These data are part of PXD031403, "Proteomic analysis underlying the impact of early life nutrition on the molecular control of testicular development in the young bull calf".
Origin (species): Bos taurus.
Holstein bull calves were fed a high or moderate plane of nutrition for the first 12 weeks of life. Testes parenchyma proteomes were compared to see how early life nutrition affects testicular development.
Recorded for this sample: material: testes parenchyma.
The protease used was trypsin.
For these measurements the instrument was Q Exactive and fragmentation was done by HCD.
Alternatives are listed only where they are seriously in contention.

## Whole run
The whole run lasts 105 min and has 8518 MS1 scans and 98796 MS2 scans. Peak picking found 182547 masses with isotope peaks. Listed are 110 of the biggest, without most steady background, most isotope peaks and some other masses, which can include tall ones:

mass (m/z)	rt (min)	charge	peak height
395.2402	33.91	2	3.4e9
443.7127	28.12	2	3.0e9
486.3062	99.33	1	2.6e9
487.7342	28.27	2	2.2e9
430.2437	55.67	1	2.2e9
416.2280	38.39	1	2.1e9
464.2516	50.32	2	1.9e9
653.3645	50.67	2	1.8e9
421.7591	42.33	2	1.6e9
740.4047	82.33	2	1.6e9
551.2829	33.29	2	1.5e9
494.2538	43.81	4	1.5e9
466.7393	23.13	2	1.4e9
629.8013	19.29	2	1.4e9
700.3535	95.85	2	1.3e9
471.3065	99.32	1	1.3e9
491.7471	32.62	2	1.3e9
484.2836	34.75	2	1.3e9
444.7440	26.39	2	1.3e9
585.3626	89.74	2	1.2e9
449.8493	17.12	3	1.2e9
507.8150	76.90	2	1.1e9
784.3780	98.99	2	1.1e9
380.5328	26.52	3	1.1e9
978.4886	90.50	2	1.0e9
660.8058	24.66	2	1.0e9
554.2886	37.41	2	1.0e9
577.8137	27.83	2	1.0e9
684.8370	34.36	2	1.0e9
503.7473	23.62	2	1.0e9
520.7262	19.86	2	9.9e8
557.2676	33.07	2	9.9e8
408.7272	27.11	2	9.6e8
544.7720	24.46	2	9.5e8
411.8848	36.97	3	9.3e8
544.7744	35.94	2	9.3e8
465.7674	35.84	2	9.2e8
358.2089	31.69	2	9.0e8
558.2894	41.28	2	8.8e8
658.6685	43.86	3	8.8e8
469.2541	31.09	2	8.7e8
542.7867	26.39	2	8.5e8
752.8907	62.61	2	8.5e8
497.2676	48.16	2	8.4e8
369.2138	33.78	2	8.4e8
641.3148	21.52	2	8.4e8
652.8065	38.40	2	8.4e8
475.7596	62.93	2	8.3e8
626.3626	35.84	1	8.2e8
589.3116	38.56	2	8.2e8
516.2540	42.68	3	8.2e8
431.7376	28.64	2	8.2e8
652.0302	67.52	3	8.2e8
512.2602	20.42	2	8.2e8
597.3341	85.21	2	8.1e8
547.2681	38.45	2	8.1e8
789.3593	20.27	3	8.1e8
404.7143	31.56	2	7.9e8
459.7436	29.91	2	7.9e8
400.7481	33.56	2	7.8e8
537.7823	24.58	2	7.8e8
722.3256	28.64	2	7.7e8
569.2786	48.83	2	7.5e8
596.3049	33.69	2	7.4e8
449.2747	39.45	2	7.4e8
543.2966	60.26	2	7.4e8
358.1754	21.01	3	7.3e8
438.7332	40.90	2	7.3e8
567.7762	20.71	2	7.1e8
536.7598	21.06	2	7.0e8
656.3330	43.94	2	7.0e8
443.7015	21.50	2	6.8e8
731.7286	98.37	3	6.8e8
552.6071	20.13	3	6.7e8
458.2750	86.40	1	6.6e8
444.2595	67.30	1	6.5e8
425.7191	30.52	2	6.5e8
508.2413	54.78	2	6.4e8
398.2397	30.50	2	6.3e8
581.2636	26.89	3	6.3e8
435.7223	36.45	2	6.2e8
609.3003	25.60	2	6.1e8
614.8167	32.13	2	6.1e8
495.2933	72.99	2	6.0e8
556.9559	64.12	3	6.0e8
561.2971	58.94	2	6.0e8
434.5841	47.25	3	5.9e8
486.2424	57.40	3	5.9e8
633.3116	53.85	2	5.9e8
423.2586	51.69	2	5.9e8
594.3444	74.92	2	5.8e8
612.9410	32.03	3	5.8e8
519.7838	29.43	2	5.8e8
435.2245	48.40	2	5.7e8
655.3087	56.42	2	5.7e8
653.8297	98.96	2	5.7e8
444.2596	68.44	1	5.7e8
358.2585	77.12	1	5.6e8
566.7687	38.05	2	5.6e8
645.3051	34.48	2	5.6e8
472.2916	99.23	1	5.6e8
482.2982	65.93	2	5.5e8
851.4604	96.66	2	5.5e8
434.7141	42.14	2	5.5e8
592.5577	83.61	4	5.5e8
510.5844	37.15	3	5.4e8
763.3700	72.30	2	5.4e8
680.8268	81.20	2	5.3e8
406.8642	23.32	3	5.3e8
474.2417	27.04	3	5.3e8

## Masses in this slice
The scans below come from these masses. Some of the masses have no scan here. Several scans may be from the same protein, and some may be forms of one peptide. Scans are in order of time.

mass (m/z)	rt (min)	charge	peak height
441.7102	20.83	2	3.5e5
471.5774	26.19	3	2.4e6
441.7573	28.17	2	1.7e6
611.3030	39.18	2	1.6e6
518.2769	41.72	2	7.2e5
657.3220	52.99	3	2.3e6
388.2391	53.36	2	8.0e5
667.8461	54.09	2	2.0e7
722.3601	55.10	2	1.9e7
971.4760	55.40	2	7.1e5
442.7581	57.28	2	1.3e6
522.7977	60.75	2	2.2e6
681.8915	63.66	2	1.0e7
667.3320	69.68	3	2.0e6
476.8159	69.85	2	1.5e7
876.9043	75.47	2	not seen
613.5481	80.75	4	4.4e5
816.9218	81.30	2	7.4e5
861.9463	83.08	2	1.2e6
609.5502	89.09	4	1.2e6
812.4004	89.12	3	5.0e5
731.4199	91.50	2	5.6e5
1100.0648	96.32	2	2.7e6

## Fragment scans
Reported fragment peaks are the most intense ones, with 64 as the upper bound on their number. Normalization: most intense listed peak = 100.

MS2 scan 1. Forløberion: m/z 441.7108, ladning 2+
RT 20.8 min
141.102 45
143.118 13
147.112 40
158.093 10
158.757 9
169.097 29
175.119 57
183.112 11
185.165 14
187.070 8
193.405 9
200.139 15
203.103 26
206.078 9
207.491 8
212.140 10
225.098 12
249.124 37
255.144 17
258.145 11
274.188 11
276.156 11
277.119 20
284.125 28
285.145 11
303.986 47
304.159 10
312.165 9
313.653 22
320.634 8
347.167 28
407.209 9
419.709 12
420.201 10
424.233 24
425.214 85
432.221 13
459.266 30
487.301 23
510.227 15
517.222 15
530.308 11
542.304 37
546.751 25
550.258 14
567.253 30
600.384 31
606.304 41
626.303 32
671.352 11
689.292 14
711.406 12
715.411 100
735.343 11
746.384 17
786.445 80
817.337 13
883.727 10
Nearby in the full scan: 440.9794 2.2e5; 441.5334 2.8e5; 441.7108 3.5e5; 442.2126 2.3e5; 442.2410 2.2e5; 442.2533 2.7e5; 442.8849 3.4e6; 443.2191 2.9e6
Candidate peptides:
1) FEM(+15.99)GQVR 0.99
Protein: Procollagen-lysine,2-oxoglutarate 5-dioxygenase 1 (PLOD1, O77588)
Interpreted peaks: 158.093: y1-NH3 | 175.119: y1 | 249.124: a2 | 274.188: y2 | 277.119: b2 | 459.266: y4 | 542.304: y5-CH4SO | 606.304: y5 | 671.352: y6-CH4SO | 735.343: y6

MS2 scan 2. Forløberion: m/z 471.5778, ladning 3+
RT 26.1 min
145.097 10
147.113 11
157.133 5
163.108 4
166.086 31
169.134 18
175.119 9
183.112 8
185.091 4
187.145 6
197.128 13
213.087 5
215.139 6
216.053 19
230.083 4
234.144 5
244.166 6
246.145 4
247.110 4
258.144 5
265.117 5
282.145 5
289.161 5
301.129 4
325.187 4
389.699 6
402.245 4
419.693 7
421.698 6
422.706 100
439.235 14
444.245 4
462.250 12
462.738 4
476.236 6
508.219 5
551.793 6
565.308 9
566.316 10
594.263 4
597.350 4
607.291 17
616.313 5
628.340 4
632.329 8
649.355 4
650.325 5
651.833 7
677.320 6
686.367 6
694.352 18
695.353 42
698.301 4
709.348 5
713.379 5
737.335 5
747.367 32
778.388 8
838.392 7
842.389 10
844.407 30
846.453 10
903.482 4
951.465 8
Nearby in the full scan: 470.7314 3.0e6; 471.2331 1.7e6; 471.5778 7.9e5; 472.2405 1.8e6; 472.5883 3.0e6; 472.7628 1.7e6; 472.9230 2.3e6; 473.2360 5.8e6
Candidate peptides: no reliable match

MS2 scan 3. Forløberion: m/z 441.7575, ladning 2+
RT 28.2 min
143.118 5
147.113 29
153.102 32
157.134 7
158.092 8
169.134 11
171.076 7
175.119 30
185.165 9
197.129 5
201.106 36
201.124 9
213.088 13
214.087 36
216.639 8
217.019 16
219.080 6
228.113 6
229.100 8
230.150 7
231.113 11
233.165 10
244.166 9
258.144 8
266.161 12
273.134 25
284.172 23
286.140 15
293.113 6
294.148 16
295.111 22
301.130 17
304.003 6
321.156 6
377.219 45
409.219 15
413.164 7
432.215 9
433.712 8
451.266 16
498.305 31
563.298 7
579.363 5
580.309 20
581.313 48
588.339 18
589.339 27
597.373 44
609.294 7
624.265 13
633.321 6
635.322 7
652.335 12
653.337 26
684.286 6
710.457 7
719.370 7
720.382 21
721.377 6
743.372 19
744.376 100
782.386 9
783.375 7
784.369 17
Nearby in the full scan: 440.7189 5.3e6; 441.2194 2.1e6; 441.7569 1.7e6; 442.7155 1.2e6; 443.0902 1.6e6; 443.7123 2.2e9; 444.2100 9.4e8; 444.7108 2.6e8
Candidate peptides:
1) GDIVTIHK 0.99
Protein: Nostrin (NOSTRIN, Q2KJB5)
Interpreted peaks: 147.113: y1 | 258.144: a3 | 266.161: y2-H2O | 284.172: y2 | 286.140: b3 | 498.305: y4 | 579.363: y5-H2O | 597.373: y5 | 710.457: y6

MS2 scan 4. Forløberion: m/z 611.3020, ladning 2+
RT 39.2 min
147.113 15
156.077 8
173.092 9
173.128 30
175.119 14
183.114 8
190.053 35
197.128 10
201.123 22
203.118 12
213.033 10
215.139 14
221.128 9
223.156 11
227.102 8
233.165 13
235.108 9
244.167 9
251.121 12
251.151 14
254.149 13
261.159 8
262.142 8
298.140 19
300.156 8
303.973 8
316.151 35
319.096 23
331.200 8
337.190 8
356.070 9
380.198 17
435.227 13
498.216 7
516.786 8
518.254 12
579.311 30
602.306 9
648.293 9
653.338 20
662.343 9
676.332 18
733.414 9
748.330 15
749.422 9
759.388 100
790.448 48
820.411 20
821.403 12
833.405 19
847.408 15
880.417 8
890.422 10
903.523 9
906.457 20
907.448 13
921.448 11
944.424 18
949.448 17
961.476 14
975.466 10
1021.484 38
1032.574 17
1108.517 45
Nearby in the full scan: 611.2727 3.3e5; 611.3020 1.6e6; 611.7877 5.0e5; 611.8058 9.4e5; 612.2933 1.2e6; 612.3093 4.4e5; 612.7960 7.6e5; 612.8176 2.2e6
Candidate peptides:
1) ISDFPETTSPK 0.99
Protein: Kininogen-1 (KNG1, P01044) (or a close relative)
Interpreted peaks: 147.113: y1 | 173.128: a2 | 183.114: b2-H2O | 201.123: b2 | 244.167: y2 | 298.140: b3-H2O | 316.151: b3 | 331.200: y3 | 380.198: y7 2+ | 662.343: y6 | 759.388: y7 | 906.457: y8 | 1021.484: y9 | 1108.517: y10

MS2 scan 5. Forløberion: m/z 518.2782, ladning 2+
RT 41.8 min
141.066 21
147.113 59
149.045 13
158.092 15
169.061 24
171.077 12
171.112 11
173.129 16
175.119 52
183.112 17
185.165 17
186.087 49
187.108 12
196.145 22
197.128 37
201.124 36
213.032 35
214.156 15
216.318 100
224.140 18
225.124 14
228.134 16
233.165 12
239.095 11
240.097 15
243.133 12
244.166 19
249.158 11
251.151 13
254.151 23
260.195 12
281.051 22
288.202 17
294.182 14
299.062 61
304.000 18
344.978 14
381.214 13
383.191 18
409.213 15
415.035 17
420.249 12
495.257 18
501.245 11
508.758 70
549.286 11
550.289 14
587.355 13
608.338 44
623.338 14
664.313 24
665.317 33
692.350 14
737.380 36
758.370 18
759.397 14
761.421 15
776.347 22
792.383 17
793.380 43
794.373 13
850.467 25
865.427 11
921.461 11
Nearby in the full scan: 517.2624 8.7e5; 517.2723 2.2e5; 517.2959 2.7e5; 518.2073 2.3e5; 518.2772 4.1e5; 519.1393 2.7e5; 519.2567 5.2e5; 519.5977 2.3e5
Candidate peptides:
1) ANLEINYAK 0.99
Protein: Nostrin (NOSTRIN, Q2KJB5)
Interpreted peaks: 147.113: y1 | 158.092: a2 | 169.061: b2-NH3 | 186.087: b2 | 201.124: y2-NH3 | 381.214: y3 | 495.257: y4 | 608.338: y5 | 737.380: y6 | 850.467: y7

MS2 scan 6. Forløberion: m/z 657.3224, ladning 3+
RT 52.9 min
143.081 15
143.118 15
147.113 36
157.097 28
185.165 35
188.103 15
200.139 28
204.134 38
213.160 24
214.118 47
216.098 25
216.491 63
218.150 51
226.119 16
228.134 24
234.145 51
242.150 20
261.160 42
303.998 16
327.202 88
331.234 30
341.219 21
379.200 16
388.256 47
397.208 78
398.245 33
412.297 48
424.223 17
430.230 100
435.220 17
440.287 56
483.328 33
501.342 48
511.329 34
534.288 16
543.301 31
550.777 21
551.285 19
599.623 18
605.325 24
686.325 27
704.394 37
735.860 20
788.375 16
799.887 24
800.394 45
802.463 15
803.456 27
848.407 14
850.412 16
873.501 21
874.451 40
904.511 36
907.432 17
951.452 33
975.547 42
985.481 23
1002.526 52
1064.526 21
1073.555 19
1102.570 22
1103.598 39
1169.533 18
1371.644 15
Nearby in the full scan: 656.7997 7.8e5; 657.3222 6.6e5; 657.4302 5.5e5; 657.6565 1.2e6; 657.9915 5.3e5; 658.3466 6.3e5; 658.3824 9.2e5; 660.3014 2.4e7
Candidate peptides:
1) GVNTGAVGSYIYDKDPEGK 0.99
Protein: Cysteine-rich protein 2 (CRIP2, Q0VFX8)
Interpreted peaks: 147.113: y1 | 157.097: b2 | 204.134: y2 | 430.230: y4 | 686.325: y12 2+ | 735.860: y13 2+ | 788.375: y7 | 799.887: y15 2+ | 800.394: y15 2+ iso1 | 850.412: y16 2+ | 907.432: y17 2+ | 985.481: precursor 2+ | 1064.526: y9 | 1371.644: y12

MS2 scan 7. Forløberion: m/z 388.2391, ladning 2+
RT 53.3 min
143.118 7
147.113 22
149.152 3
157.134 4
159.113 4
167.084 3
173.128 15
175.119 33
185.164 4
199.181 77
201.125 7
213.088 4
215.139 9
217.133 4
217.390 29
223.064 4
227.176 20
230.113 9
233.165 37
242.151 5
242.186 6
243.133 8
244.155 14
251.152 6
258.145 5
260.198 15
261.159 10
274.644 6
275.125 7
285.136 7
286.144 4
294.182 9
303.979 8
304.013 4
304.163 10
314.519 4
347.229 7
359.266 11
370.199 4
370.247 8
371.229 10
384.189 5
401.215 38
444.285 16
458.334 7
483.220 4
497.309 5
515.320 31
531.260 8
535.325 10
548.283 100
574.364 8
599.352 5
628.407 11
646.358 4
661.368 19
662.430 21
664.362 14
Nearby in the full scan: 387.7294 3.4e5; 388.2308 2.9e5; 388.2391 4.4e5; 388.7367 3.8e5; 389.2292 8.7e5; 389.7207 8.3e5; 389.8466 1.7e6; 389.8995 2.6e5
Candidate peptides:
1) FLAPSLK 0.95
Protein: Plexin-C1 (PLXNC1, A0A3Q1LTZ7)
Interpreted peaks: 147.113: y1 | 233.165: a2 | 242.186: y2-H2O | 260.198: y2 | 261.159: b2 | 347.229: y3 | 444.285: y4 | 497.309: y5-H2O | 515.320: y5 | 628.407: y6

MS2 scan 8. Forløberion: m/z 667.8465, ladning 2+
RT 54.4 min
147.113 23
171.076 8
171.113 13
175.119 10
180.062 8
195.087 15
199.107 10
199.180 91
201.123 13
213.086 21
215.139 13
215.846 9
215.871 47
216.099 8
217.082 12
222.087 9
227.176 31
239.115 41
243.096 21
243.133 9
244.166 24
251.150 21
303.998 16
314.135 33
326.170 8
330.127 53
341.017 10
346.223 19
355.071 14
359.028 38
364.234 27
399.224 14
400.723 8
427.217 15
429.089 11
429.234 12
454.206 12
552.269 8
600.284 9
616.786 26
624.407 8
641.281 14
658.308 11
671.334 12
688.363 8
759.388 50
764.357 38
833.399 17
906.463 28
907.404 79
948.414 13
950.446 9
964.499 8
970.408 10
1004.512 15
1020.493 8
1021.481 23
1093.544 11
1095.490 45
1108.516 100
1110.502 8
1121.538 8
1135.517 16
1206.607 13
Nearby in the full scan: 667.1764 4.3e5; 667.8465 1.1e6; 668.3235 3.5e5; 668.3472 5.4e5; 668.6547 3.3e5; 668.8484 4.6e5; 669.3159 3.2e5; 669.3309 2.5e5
Relative to scan 4, this peptide measures about 113.09 Da heavier. The peaks in common include scan 4's y1, y2, y7, y8, y9 and y10. Shifted by that mass: scan 4's b3 to 429.234 (b4 here).
Candidate peptides:
1) LISDFPETTSPK 0.99
Protein: Kininogen-1 (KNG1, P01044) (or a close relative)
Interpreted peaks: 147.113: y1 | 199.180: a2 | 227.176: b2 | 244.166: y2 | 429.234: b4 | 759.388: y7 | 906.463: y8 | 1021.481: y9 | 1108.516: y10

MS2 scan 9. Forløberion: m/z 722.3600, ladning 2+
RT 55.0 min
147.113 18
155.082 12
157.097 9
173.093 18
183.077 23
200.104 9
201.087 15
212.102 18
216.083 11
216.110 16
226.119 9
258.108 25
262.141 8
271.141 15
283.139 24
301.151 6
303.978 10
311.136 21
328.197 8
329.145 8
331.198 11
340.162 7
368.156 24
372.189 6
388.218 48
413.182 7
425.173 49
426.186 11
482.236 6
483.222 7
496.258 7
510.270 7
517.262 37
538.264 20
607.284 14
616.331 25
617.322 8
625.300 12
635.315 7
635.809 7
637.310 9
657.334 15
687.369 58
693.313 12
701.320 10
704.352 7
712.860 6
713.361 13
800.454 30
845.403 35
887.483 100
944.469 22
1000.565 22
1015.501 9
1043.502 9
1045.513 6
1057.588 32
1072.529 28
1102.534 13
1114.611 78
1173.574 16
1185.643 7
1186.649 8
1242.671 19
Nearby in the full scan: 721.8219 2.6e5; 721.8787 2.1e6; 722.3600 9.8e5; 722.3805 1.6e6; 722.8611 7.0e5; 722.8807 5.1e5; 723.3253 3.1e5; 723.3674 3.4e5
Relative to scan 6, the neutral mass is about 526.24 Da lighter. The peaks in common include scan 6's b2 and y1. Shifted by that mass: that scan's y7 to 262.141 (y2 here), y12 to 845.403 (y7 here).
Candidate peptides:
1) GVNTGAVGSYIYDK 0.99
Protein: Cysteine-rich protein 2 (CRIP2, Q0VFX8)
Interpreted peaks: 147.113: y1 | 157.097: b2 | 262.141: y2 | 271.141: b3 | 372.189: b4 | 482.236: b6-H2O | 483.222: b6-NH3 | 635.315: y12-H2O 2+ | 635.809: y12-NH3 2+ | 713.361: precursor-H2O 2+ | 845.403: y7 | 944.469: y8 | 1015.501: y9 | 1072.529: y10 | 1173.574: y11
Probably co-isolated: EAGAGGLSIAVEGPSK/2 at m/z 721.88, with 201.087: b2 | 258.108: b3 | 329.145: b4 | 331.198: y3 | 388.218: y4 | 517.262: y5 | 616.331: y6 | 687.369: y7 | 800.454: y8 | 887.483: y9 | 1000.565: y10 | 1057.588: y11 | 1114.611: y12 | 1185.643: y13 | 1242.671: y14

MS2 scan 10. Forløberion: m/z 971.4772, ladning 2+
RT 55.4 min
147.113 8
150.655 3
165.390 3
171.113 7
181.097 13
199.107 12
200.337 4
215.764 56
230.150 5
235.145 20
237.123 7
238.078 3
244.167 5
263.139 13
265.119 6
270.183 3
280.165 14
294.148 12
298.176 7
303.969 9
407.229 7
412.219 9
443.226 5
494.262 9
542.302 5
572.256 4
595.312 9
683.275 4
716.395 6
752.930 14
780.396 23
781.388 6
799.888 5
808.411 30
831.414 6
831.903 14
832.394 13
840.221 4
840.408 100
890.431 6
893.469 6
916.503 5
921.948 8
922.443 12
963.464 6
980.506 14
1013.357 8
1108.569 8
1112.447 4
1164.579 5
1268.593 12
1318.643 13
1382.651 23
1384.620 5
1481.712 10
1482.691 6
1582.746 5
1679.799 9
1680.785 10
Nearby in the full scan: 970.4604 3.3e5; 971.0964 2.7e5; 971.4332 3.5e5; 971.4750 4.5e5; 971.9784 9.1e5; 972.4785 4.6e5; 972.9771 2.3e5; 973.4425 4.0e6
Candidate peptides:
1) VYPTVNC(+57.02)QSLGQTSLM(+15.99)K 0.99
Protein: a variant or close relative of Kininogen-1 (KNG1, P01044)
Interpreted peaks: 147.113: y1 | 171.113: int LG | 181.097: int PT-H2O | 199.107: int PT | 230.150: y2-CH4SO | 235.145: a2 | 263.139: b2 | 280.165: int PTV-H2O | 294.148: y2 | 298.176: int PTV | 407.229: y3 | 412.219: int PTVN | 443.226: b4-H2O | 494.262: y4 | 542.302: b5-H2O | 595.312: y5 | 716.395: y7-CH4SO | 780.396: y7 | 808.411: y15-CH4SO 2+ | 831.414: y15-H2O 2+ | 831.903: y15-NH3 2+ | 840.408: y15 2+ | 893.469: y8 | 921.948: y16 2+ | 922.443: y16 2+ iso1 | 963.464: y9-NH3 | 980.506: y9 | 1108.569: y10 | 1268.593: y11 | 1318.643: y12-CH4SO | 1382.651: y12 | 1481.712: y13 | 1582.746: y14 | 1679.799: y15

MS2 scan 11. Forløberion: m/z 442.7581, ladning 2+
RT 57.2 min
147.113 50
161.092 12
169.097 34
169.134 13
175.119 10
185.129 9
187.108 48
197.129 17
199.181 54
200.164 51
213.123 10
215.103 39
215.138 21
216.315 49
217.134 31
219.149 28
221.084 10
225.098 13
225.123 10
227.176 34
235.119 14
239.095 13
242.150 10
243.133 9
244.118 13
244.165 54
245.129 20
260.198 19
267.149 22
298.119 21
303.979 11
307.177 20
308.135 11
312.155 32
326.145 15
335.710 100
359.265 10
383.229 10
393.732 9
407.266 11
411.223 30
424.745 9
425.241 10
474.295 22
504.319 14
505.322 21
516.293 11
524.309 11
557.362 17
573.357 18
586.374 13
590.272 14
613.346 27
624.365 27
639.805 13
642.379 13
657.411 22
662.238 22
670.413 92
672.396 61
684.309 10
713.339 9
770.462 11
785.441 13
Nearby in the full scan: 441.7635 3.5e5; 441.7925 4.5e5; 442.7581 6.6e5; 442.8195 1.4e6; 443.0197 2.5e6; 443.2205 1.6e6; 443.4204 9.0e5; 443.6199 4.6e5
Candidate peptides:
1) VDPVDVLK 0.99
Protein: Collagen type V alpha 3 chain (COL5A3, F1MJQ6)
Interpreted peaks: 147.113: y1 | 187.108: a2 | 215.103: b2 | 260.198: y2 | 312.155: b3 | 335.710: y6 2+ | 359.265: y3 | 383.229: a4 | 411.223: b4 | 474.295: y4 | 524.309: int PVDVL | 573.357: y5 | 670.413: y6 | 785.441: y7

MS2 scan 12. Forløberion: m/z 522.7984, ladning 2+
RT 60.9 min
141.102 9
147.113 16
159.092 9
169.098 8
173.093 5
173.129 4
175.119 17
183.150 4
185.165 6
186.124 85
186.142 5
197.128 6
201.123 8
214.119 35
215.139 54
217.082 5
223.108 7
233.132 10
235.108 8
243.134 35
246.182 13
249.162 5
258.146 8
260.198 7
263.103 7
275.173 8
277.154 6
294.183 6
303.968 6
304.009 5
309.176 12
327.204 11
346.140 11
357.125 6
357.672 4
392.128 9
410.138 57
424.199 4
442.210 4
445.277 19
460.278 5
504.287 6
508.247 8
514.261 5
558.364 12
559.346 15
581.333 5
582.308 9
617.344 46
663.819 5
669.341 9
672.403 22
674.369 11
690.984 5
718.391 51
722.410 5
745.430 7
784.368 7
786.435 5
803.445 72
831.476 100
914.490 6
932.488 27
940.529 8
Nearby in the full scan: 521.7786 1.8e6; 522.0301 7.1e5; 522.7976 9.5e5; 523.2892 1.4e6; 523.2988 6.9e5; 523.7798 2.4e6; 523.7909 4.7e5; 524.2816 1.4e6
Candidate peptides:
1) NVITPLMTR 0.95
Protein: a variant or close relative of Procollagen-lysine,2-oxoglutarate 5-dioxygenase 1 (PLOD1, O77588)
Interpreted peaks: 175.119: y1 | 186.124: a2 | 214.119: b2 | 309.176: y5 2+ | 327.204: b3 | 617.344: y5 | 718.391: y6 | 831.476: y7

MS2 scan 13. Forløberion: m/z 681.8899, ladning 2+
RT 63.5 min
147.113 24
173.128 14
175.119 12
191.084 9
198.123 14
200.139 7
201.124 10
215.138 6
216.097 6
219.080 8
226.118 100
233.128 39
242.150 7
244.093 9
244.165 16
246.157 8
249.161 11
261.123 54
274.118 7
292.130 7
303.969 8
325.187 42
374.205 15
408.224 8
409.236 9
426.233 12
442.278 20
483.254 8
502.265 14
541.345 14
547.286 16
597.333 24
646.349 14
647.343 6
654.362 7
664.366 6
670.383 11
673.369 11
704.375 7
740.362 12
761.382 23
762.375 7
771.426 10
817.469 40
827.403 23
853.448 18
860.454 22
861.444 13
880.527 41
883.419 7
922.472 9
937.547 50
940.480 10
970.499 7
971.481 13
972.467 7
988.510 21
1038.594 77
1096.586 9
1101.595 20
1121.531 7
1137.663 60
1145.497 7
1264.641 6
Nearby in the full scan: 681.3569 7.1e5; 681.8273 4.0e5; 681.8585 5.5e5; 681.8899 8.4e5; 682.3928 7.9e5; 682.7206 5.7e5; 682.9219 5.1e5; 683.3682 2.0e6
Candidate peptides:
1) PQVTGPIEVPVAR 0.99
Protein: Cysteine-rich protein 2 (CRIP2, Q0VFX8)
Interpreted peaks: 173.128: int VT-CO | 175.119: y1 | 198.123: a2 | 201.124: int VT | 226.118: b2 | 246.157: y2 | 325.187: b3 | 408.224: b4-H2O | 426.233: b4 | 442.278: y4 | 483.254: b5 | 541.345: y5 | 670.383: y6 | 673.369: precursor-NH3 2+ | 880.527: y8 | 937.547: y9 | 1038.594: y10 | 1137.663: y11

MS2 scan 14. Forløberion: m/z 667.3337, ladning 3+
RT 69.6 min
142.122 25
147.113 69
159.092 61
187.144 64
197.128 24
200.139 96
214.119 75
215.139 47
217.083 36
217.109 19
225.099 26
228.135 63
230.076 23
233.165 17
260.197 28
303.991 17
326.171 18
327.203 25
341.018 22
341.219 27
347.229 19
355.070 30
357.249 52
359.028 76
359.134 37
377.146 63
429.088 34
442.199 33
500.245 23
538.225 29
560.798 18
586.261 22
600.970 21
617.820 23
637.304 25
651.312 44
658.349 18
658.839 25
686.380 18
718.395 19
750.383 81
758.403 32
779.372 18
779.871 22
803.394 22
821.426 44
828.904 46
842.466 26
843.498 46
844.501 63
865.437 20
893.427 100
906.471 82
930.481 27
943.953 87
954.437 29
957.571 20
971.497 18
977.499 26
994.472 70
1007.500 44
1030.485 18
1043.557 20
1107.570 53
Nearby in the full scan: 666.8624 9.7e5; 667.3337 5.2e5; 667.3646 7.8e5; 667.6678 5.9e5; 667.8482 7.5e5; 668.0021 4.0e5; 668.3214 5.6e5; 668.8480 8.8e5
Candidate peptides:
1) ITEVARMDNPDTFYSLK 0.99
Protein: Kininogen-1 (KNG1, P01044) (or a close relative)
Interpreted peaks: 147.113: y1 | 187.144: a2 | 197.128: b2-H2O | 215.139: b2 | 260.197: y2 | 326.171: b3-H2O | 347.229: y3 | 758.403: y6 | 779.372: y13 2+ | 779.871: y13 2+ iso1 | 828.904: y14 2+ | 893.427: y15 2+ | 943.953: y16 2+
Probably co-isolated: GDWAGVVLSM(+15.99)ER/2 at m/z 668.32, with 359.134: b3 | 538.225: y4 | 586.261: b6 | 651.312: y5 | 750.383: y6 | 906.471: y8

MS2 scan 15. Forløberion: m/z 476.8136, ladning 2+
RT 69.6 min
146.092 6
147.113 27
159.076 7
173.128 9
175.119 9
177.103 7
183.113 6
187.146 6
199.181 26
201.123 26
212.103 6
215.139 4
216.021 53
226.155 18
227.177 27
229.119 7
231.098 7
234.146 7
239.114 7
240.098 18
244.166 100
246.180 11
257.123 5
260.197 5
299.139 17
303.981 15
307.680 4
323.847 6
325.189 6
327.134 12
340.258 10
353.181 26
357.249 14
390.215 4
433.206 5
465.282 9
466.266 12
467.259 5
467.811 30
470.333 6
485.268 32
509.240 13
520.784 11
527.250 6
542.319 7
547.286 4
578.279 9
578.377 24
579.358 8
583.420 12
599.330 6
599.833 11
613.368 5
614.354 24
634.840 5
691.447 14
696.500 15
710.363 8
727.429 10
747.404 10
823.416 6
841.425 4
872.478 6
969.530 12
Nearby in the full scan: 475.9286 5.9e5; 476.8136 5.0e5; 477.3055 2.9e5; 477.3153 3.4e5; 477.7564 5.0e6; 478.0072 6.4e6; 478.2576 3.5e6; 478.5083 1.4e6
Candidate peptides:
1) QQLLLIPK 0.99
Protein: Conserved oligomeric Golgi complex subunit 7 (COG7, A2VDR8)
Interpreted peaks: 147.113: y1 | 226.155: y2-H2O | 239.114: b2-H2O | 240.098: b2-NH3 | 244.166: y2 | 257.123: b2 | 340.258: int LLL | 353.181: b3-NH3 | 357.249: y3 | 465.282: b4-H2O | 466.266: b4-NH3 | 467.811: precursor-H2O 2+ | 470.333: y4 | 579.358: b5-NH3 | 583.420: y5 | 691.447: b6-H2O | 696.500: y6

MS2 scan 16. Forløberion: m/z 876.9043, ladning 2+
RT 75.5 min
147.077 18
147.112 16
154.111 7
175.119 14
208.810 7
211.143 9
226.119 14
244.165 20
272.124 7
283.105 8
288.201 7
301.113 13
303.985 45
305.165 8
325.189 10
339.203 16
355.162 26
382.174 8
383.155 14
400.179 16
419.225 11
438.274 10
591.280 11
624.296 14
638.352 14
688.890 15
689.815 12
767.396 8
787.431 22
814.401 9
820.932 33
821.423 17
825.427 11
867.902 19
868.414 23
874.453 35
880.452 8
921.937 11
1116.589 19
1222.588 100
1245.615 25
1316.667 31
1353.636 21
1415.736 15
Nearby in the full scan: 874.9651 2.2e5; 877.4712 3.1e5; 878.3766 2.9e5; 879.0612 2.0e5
Candidate peptides:
1) QGDVMPNADSTWYLR 0.90
Protein: Ig-like domain-containing protein (LOC512286, A0AAF6DM70)
Interpreted peaks: 175.119: y1 | 272.124: int GDV | 283.105: b3-H2O | 288.201: y2 | 301.113: b3 | 382.174: b4-H2O | 383.155: b4-NH3 | 400.179: b4 | 825.427: y6 | 867.902: precursor-H2O 2+ | 1222.588: y10 | 1353.636: y11
Probably co-isolated: LPQVAEEISGPLTSANK/2 at m/z 877.47, with 147.112: y1 | 211.143: b2 | 339.203: b3 | 419.225: y4 | 438.274: b4 | 638.352: b6 | 767.396: b7 | 787.431: y8 | 1116.589: y11 | 1316.667: y13 | 1415.736: y14

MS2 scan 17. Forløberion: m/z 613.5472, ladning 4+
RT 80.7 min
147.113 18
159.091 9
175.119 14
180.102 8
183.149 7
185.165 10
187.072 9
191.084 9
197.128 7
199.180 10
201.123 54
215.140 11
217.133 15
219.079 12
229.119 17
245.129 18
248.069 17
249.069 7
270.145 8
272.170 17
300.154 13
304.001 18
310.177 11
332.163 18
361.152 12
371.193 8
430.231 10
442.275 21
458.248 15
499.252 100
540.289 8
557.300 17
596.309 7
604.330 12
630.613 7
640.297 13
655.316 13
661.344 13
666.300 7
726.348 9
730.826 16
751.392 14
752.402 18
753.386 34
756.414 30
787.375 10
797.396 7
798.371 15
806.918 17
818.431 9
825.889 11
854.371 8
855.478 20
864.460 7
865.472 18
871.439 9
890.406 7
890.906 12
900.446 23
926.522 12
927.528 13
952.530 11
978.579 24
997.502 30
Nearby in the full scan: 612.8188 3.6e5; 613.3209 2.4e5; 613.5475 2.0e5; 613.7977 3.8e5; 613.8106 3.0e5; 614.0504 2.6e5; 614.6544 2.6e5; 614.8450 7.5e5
Candidate peptides:
1) M(+15.99)ALLVQELSSHQWDAADDIHR 0.90
Protein: Steroid receptor RNA activator 1 (SRA1, Q2HJF6)
Interpreted peaks: 159.091: immonium W | 175.119: y1 | 191.084: a2 | 219.079: b2 | 332.163: b3 | 540.289: y4 | 655.316: y5 | 726.348: y6 | 797.396: y7 | 825.889: y14 2+ | 890.406: y15 2+ | 890.906: y15 2+ iso1
Probably co-isolated: GEIAVNALWPR/2 at m/z 613.34, with 187.072: b2 | 272.170: y2 | 300.154: b3 | 371.193: b4 | 458.248: y3 | 756.414: y6 | 855.478: y7 | 926.522: y8

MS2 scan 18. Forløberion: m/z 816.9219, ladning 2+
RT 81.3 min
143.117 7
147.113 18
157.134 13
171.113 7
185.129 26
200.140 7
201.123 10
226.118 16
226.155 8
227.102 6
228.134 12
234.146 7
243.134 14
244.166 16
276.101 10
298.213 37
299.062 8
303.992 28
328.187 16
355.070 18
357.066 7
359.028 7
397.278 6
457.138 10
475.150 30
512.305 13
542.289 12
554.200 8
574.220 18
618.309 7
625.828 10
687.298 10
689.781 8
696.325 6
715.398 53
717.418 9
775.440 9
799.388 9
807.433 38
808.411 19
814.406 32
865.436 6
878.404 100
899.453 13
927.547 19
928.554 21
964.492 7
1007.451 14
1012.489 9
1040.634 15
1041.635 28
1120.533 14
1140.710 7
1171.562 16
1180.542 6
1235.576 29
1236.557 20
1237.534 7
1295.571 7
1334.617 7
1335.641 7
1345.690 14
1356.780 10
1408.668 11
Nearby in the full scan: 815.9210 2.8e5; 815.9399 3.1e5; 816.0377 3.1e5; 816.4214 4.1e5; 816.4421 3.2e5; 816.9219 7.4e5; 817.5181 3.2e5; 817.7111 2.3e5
Candidate peptides: no confident match
Several fragments fit a peptide of similar m/z: AILVDLEPGTM(+15.99)DSVR/2 at m/z 816.42, with 185.129: b2 | 298.213: b3 | 397.278: b4 | 512.305: b5 | 878.404: y8 | 1007.451: y9 | 1120.533: y10 | 1334.617: y12

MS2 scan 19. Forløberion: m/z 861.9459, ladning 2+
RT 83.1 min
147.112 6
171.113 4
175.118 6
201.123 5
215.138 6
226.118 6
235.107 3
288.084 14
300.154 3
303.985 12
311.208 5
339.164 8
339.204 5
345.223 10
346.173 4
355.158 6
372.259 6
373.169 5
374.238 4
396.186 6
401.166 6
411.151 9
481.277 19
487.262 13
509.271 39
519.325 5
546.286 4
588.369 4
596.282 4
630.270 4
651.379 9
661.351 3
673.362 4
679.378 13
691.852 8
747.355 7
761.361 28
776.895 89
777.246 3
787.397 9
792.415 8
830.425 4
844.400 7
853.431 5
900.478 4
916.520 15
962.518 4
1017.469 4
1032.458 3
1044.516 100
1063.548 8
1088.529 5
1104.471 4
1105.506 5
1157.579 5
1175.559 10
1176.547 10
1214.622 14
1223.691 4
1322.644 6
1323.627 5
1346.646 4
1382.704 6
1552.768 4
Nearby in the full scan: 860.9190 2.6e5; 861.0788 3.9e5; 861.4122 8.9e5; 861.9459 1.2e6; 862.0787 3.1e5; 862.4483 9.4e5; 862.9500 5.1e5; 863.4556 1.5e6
Candidate peptides:
1) GLP(+15.99)GPAGLP(+15.99)GIP(+15.99)GMDGIR 0.55
2) GLP(+15.99)GPAGLP(+15.99)GIPGM(+15.99)DGIR 0.15
Positional isomers that this scan does not fully resolve.
Protein: Collagen type V alpha 3 chain (COL5A3, F1MJQ6), if the peptide is right
Interpreted peaks for the first candidate: 171.113: b2 | 175.118: y1 | 226.118: int GPA | 339.164: int P(+15.99)GPA | 339.204: int PAGL | 345.223: y3 | 396.186: int P(+15.99)GPAG | 481.277: a6 | 509.271: b6 | 651.379: a8 | 679.378: b8 | 691.852: y14 2+ | 761.361: y7 | 776.895: y16 2+ | 792.415: b9 | 853.431: precursor-NH3 2+ | 962.518: b11 | 1044.516: y10 | 1157.579: y11 | 1214.622: y12 | 1382.704: y14 | 1552.768: y16

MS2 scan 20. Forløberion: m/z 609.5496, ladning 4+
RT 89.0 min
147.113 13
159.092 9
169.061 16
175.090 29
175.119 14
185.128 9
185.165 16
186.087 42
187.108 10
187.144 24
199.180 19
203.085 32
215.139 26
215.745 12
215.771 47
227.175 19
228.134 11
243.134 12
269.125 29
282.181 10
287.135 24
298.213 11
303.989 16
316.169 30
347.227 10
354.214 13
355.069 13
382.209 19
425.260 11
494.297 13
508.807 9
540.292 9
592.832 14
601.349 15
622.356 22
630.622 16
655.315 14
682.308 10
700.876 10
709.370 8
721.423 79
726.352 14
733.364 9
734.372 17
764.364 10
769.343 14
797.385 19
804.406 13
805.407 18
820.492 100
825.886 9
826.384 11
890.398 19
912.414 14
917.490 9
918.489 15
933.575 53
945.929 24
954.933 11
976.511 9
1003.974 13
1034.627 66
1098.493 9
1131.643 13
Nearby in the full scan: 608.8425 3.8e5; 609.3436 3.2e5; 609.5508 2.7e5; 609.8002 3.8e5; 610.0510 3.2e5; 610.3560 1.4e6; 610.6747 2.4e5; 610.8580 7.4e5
Relative to scan 17, this peptide measures about 15.99 Da lighter. Shared peaks include that scan's y1, y4, y5, y6, y7, y14 2+ and y15 2+. Shifted by that mass: that scan's b2 to 203.085, b3 to 316.169.
Candidate peptides:
1) MALLVQELSSHQWDAADDIHR 0.99
Protein: Steroid receptor RNA activator 1 (SRA1, Q2HJF6)
Interpreted peaks: 159.092: immonium W | 175.090: a2 | 175.119: y1 | 203.085: b2 | 298.213: int ALL | 316.169: b3 | 425.260: y3 | 540.292: y4 | 655.315: y5 | 682.308: y11 2+ | 726.352: y6 | 769.343: y13 2+ | 797.385: y7 | 825.886: y14 2+ | 826.384: y14 2+ iso1 | 890.398: y15 2+ | 912.414: y8 | 945.929: y16-NH3 2+ | 1003.974: y17 2+ | 1098.493: y9
Probably co-isolated: GQTLVVQFTVK/2 at m/z 610.36, with 147.113: y1 | 186.087: b2 | 287.135: b3 | 347.227: y3 | 494.297: y4 | 622.356: y5 | 721.423: y6 | 820.492: y7 | 933.575: y8 | 1034.627: y9

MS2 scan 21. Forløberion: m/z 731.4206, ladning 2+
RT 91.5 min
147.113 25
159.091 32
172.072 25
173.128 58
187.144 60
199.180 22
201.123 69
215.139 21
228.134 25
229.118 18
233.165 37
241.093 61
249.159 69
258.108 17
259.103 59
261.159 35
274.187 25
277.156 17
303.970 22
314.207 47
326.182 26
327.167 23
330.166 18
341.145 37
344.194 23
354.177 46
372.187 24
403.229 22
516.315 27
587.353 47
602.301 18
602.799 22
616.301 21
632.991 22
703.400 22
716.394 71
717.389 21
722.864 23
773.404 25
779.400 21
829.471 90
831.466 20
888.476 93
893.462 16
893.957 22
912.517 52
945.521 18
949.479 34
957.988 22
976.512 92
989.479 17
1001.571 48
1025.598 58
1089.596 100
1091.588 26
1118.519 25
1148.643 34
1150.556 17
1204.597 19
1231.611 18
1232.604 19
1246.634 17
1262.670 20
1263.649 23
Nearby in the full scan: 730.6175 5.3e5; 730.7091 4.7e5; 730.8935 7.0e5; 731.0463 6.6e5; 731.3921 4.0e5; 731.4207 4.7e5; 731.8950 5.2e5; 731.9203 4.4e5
Candidate peptides:
1) TVLFLGTGDGQLLK 0.90
Protein: Plexin-C1 (PLXNC1, A0A3Q1LTZ7)
Interpreted peaks: 147.113: y1 | 173.128: a2 | 201.123: b2 | 314.207: b3 | 831.466: y8 | 888.476: y9 | 1001.571: y10 | 1148.643: y11
Probably co-isolated: GNSIIM(+15.99)LEALERV/2 at m/z 730.89, with 172.072: b2 | 259.103: b3 | 274.187: y2 | 372.187: b4 | 403.229: y3 | 516.315: y4 | 587.353: y5 | 716.394: y6 | 976.512: y8 | 1089.596: y9

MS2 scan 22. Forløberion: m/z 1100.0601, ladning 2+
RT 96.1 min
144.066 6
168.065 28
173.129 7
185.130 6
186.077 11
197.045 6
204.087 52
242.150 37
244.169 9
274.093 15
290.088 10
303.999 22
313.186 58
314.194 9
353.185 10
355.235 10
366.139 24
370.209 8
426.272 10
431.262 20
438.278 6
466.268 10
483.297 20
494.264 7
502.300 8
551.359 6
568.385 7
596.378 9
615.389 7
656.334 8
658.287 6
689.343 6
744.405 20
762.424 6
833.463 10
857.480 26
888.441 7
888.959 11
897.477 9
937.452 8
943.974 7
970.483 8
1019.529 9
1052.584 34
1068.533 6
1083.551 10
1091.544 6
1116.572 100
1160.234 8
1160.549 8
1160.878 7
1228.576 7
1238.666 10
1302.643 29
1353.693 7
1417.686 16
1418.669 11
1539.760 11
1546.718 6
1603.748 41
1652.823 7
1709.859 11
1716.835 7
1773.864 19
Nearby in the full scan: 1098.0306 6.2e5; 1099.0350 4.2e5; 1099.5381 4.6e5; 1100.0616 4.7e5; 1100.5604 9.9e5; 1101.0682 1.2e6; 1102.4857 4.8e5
Candidate peptides:
1) IQALGLGEDWPGEAM(+15.99)LAGGGLK 0.99
Protein: Procollagen-lysine,2-oxoglutarate 5-dioxygenase 1 (PLOD1, O77588)
Interpreted peaks: 185.130: int AL | 242.150: b2 | 313.186: b3 | 355.235: int ALGL | 370.209: int QALG | 426.272: b4 | 431.262: y5 | 466.268: b5-NH3 | 483.297: b5 | 502.300: y6 | 568.385: a6 | 596.378: b6 | 615.389: y7 | 762.424: y8 | 833.463: y9 | 897.477: b9 | 943.974: y19 2+ | 970.483: y20-H2O 2+ | 1019.529: y11 | 1052.584: y12-CH4SO | 1083.551: b10 | 1091.544: precursor-NH3 2+ | 1116.572: y12 | 1302.643: y13 | 1353.693: y14-CH4SO | 1417.686: y14 | 1546.718: y15 | 1603.748: y16 | 1709.859: y18-CH4SO | 1716.835: y17 | 1773.864: y18

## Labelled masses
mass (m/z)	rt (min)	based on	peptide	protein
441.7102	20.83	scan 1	FEM(+15.99)GQVR	PLOD1
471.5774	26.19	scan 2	not assigned	-
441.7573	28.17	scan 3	GDIVTIHK	NOSTRIN
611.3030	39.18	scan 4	ISDFPETTSPK	KNG1 (or a close relative)
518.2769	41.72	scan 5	ANLEINYAK	NOSTRIN
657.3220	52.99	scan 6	GVNTGAVGSYIYDKDPEGK	CRIP2
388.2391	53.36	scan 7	FLAPSLK	PLXNC1
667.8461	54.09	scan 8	LISDFPETTSPK	KNG1 (or a close relative)
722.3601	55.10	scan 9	GVNTGAVGSYIYDK	CRIP2
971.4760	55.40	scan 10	VYPTVNC(+57.02)QSLGQTSLM(+15.99)K	a variant or close relative of KNG1
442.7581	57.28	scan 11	VDPVDVLK	COL5A3
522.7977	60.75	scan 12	NVITPLMTR	a variant or close relative of PLOD1
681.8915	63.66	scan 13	PQVTGPIEVPVAR	CRIP2
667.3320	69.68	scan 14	ITEVARMDNPDTFYSLK	KNG1 (or a close relative)
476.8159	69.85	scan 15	QQLLLIPK	COG7
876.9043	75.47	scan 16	QGDVMPNADSTWYLR	Ig-like domain-containing protein (A0AAF6DM70)
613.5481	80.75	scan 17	M(+15.99)ALLVQELSSHQWDAADDIHR	SRA1
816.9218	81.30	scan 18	not assigned	-
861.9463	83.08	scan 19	GLP(+15.99)GPAGLP(+15.99)GIP(+15.99)GMDGIR (uncertain)	COL5A3, if the peptide is right
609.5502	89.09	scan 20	MALLVQELSSHQWDAADDIHR	SRA1
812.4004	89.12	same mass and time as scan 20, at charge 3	MALLVQELSSHQWDAADDIHR	SRA1
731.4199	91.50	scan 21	TVLFLGTGDGQLLK	PLXNC1
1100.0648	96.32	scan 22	IQALGLGEDWPGEAM(+15.99)LAGGGLK	PLOD1

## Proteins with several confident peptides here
- Scans 1, 12 and 22: 3 peptides of Procollagen-lysine,2-oxoglutarate 5-dioxygenase 1 (PLOD1, O77588) or of its close relatives.
- Scans 3 and 5: 2 peptides of Nostrin (NOSTRIN, Q2KJB5). These scans cover residues 39-47 and 461-468 of its 505 residues.
- Scans 4, 8, 10 and 14: 4 peptides of Kininogen-1 (KNG1, P01044) or of its close relatives.
- Scans 6, 9 and 13: 3 peptides of Cysteine-rich protein 2 (CRIP2, Q0VFX8). These scans cover residues 85-97 and 187-205 of its 208 residues.
- Scans 7 and 21: 2 peptides of Plexin-C1 (PLXNC1, A0A3Q1LTZ7). These scans cover residues 391-404 and 815-821 of its 1589 residues.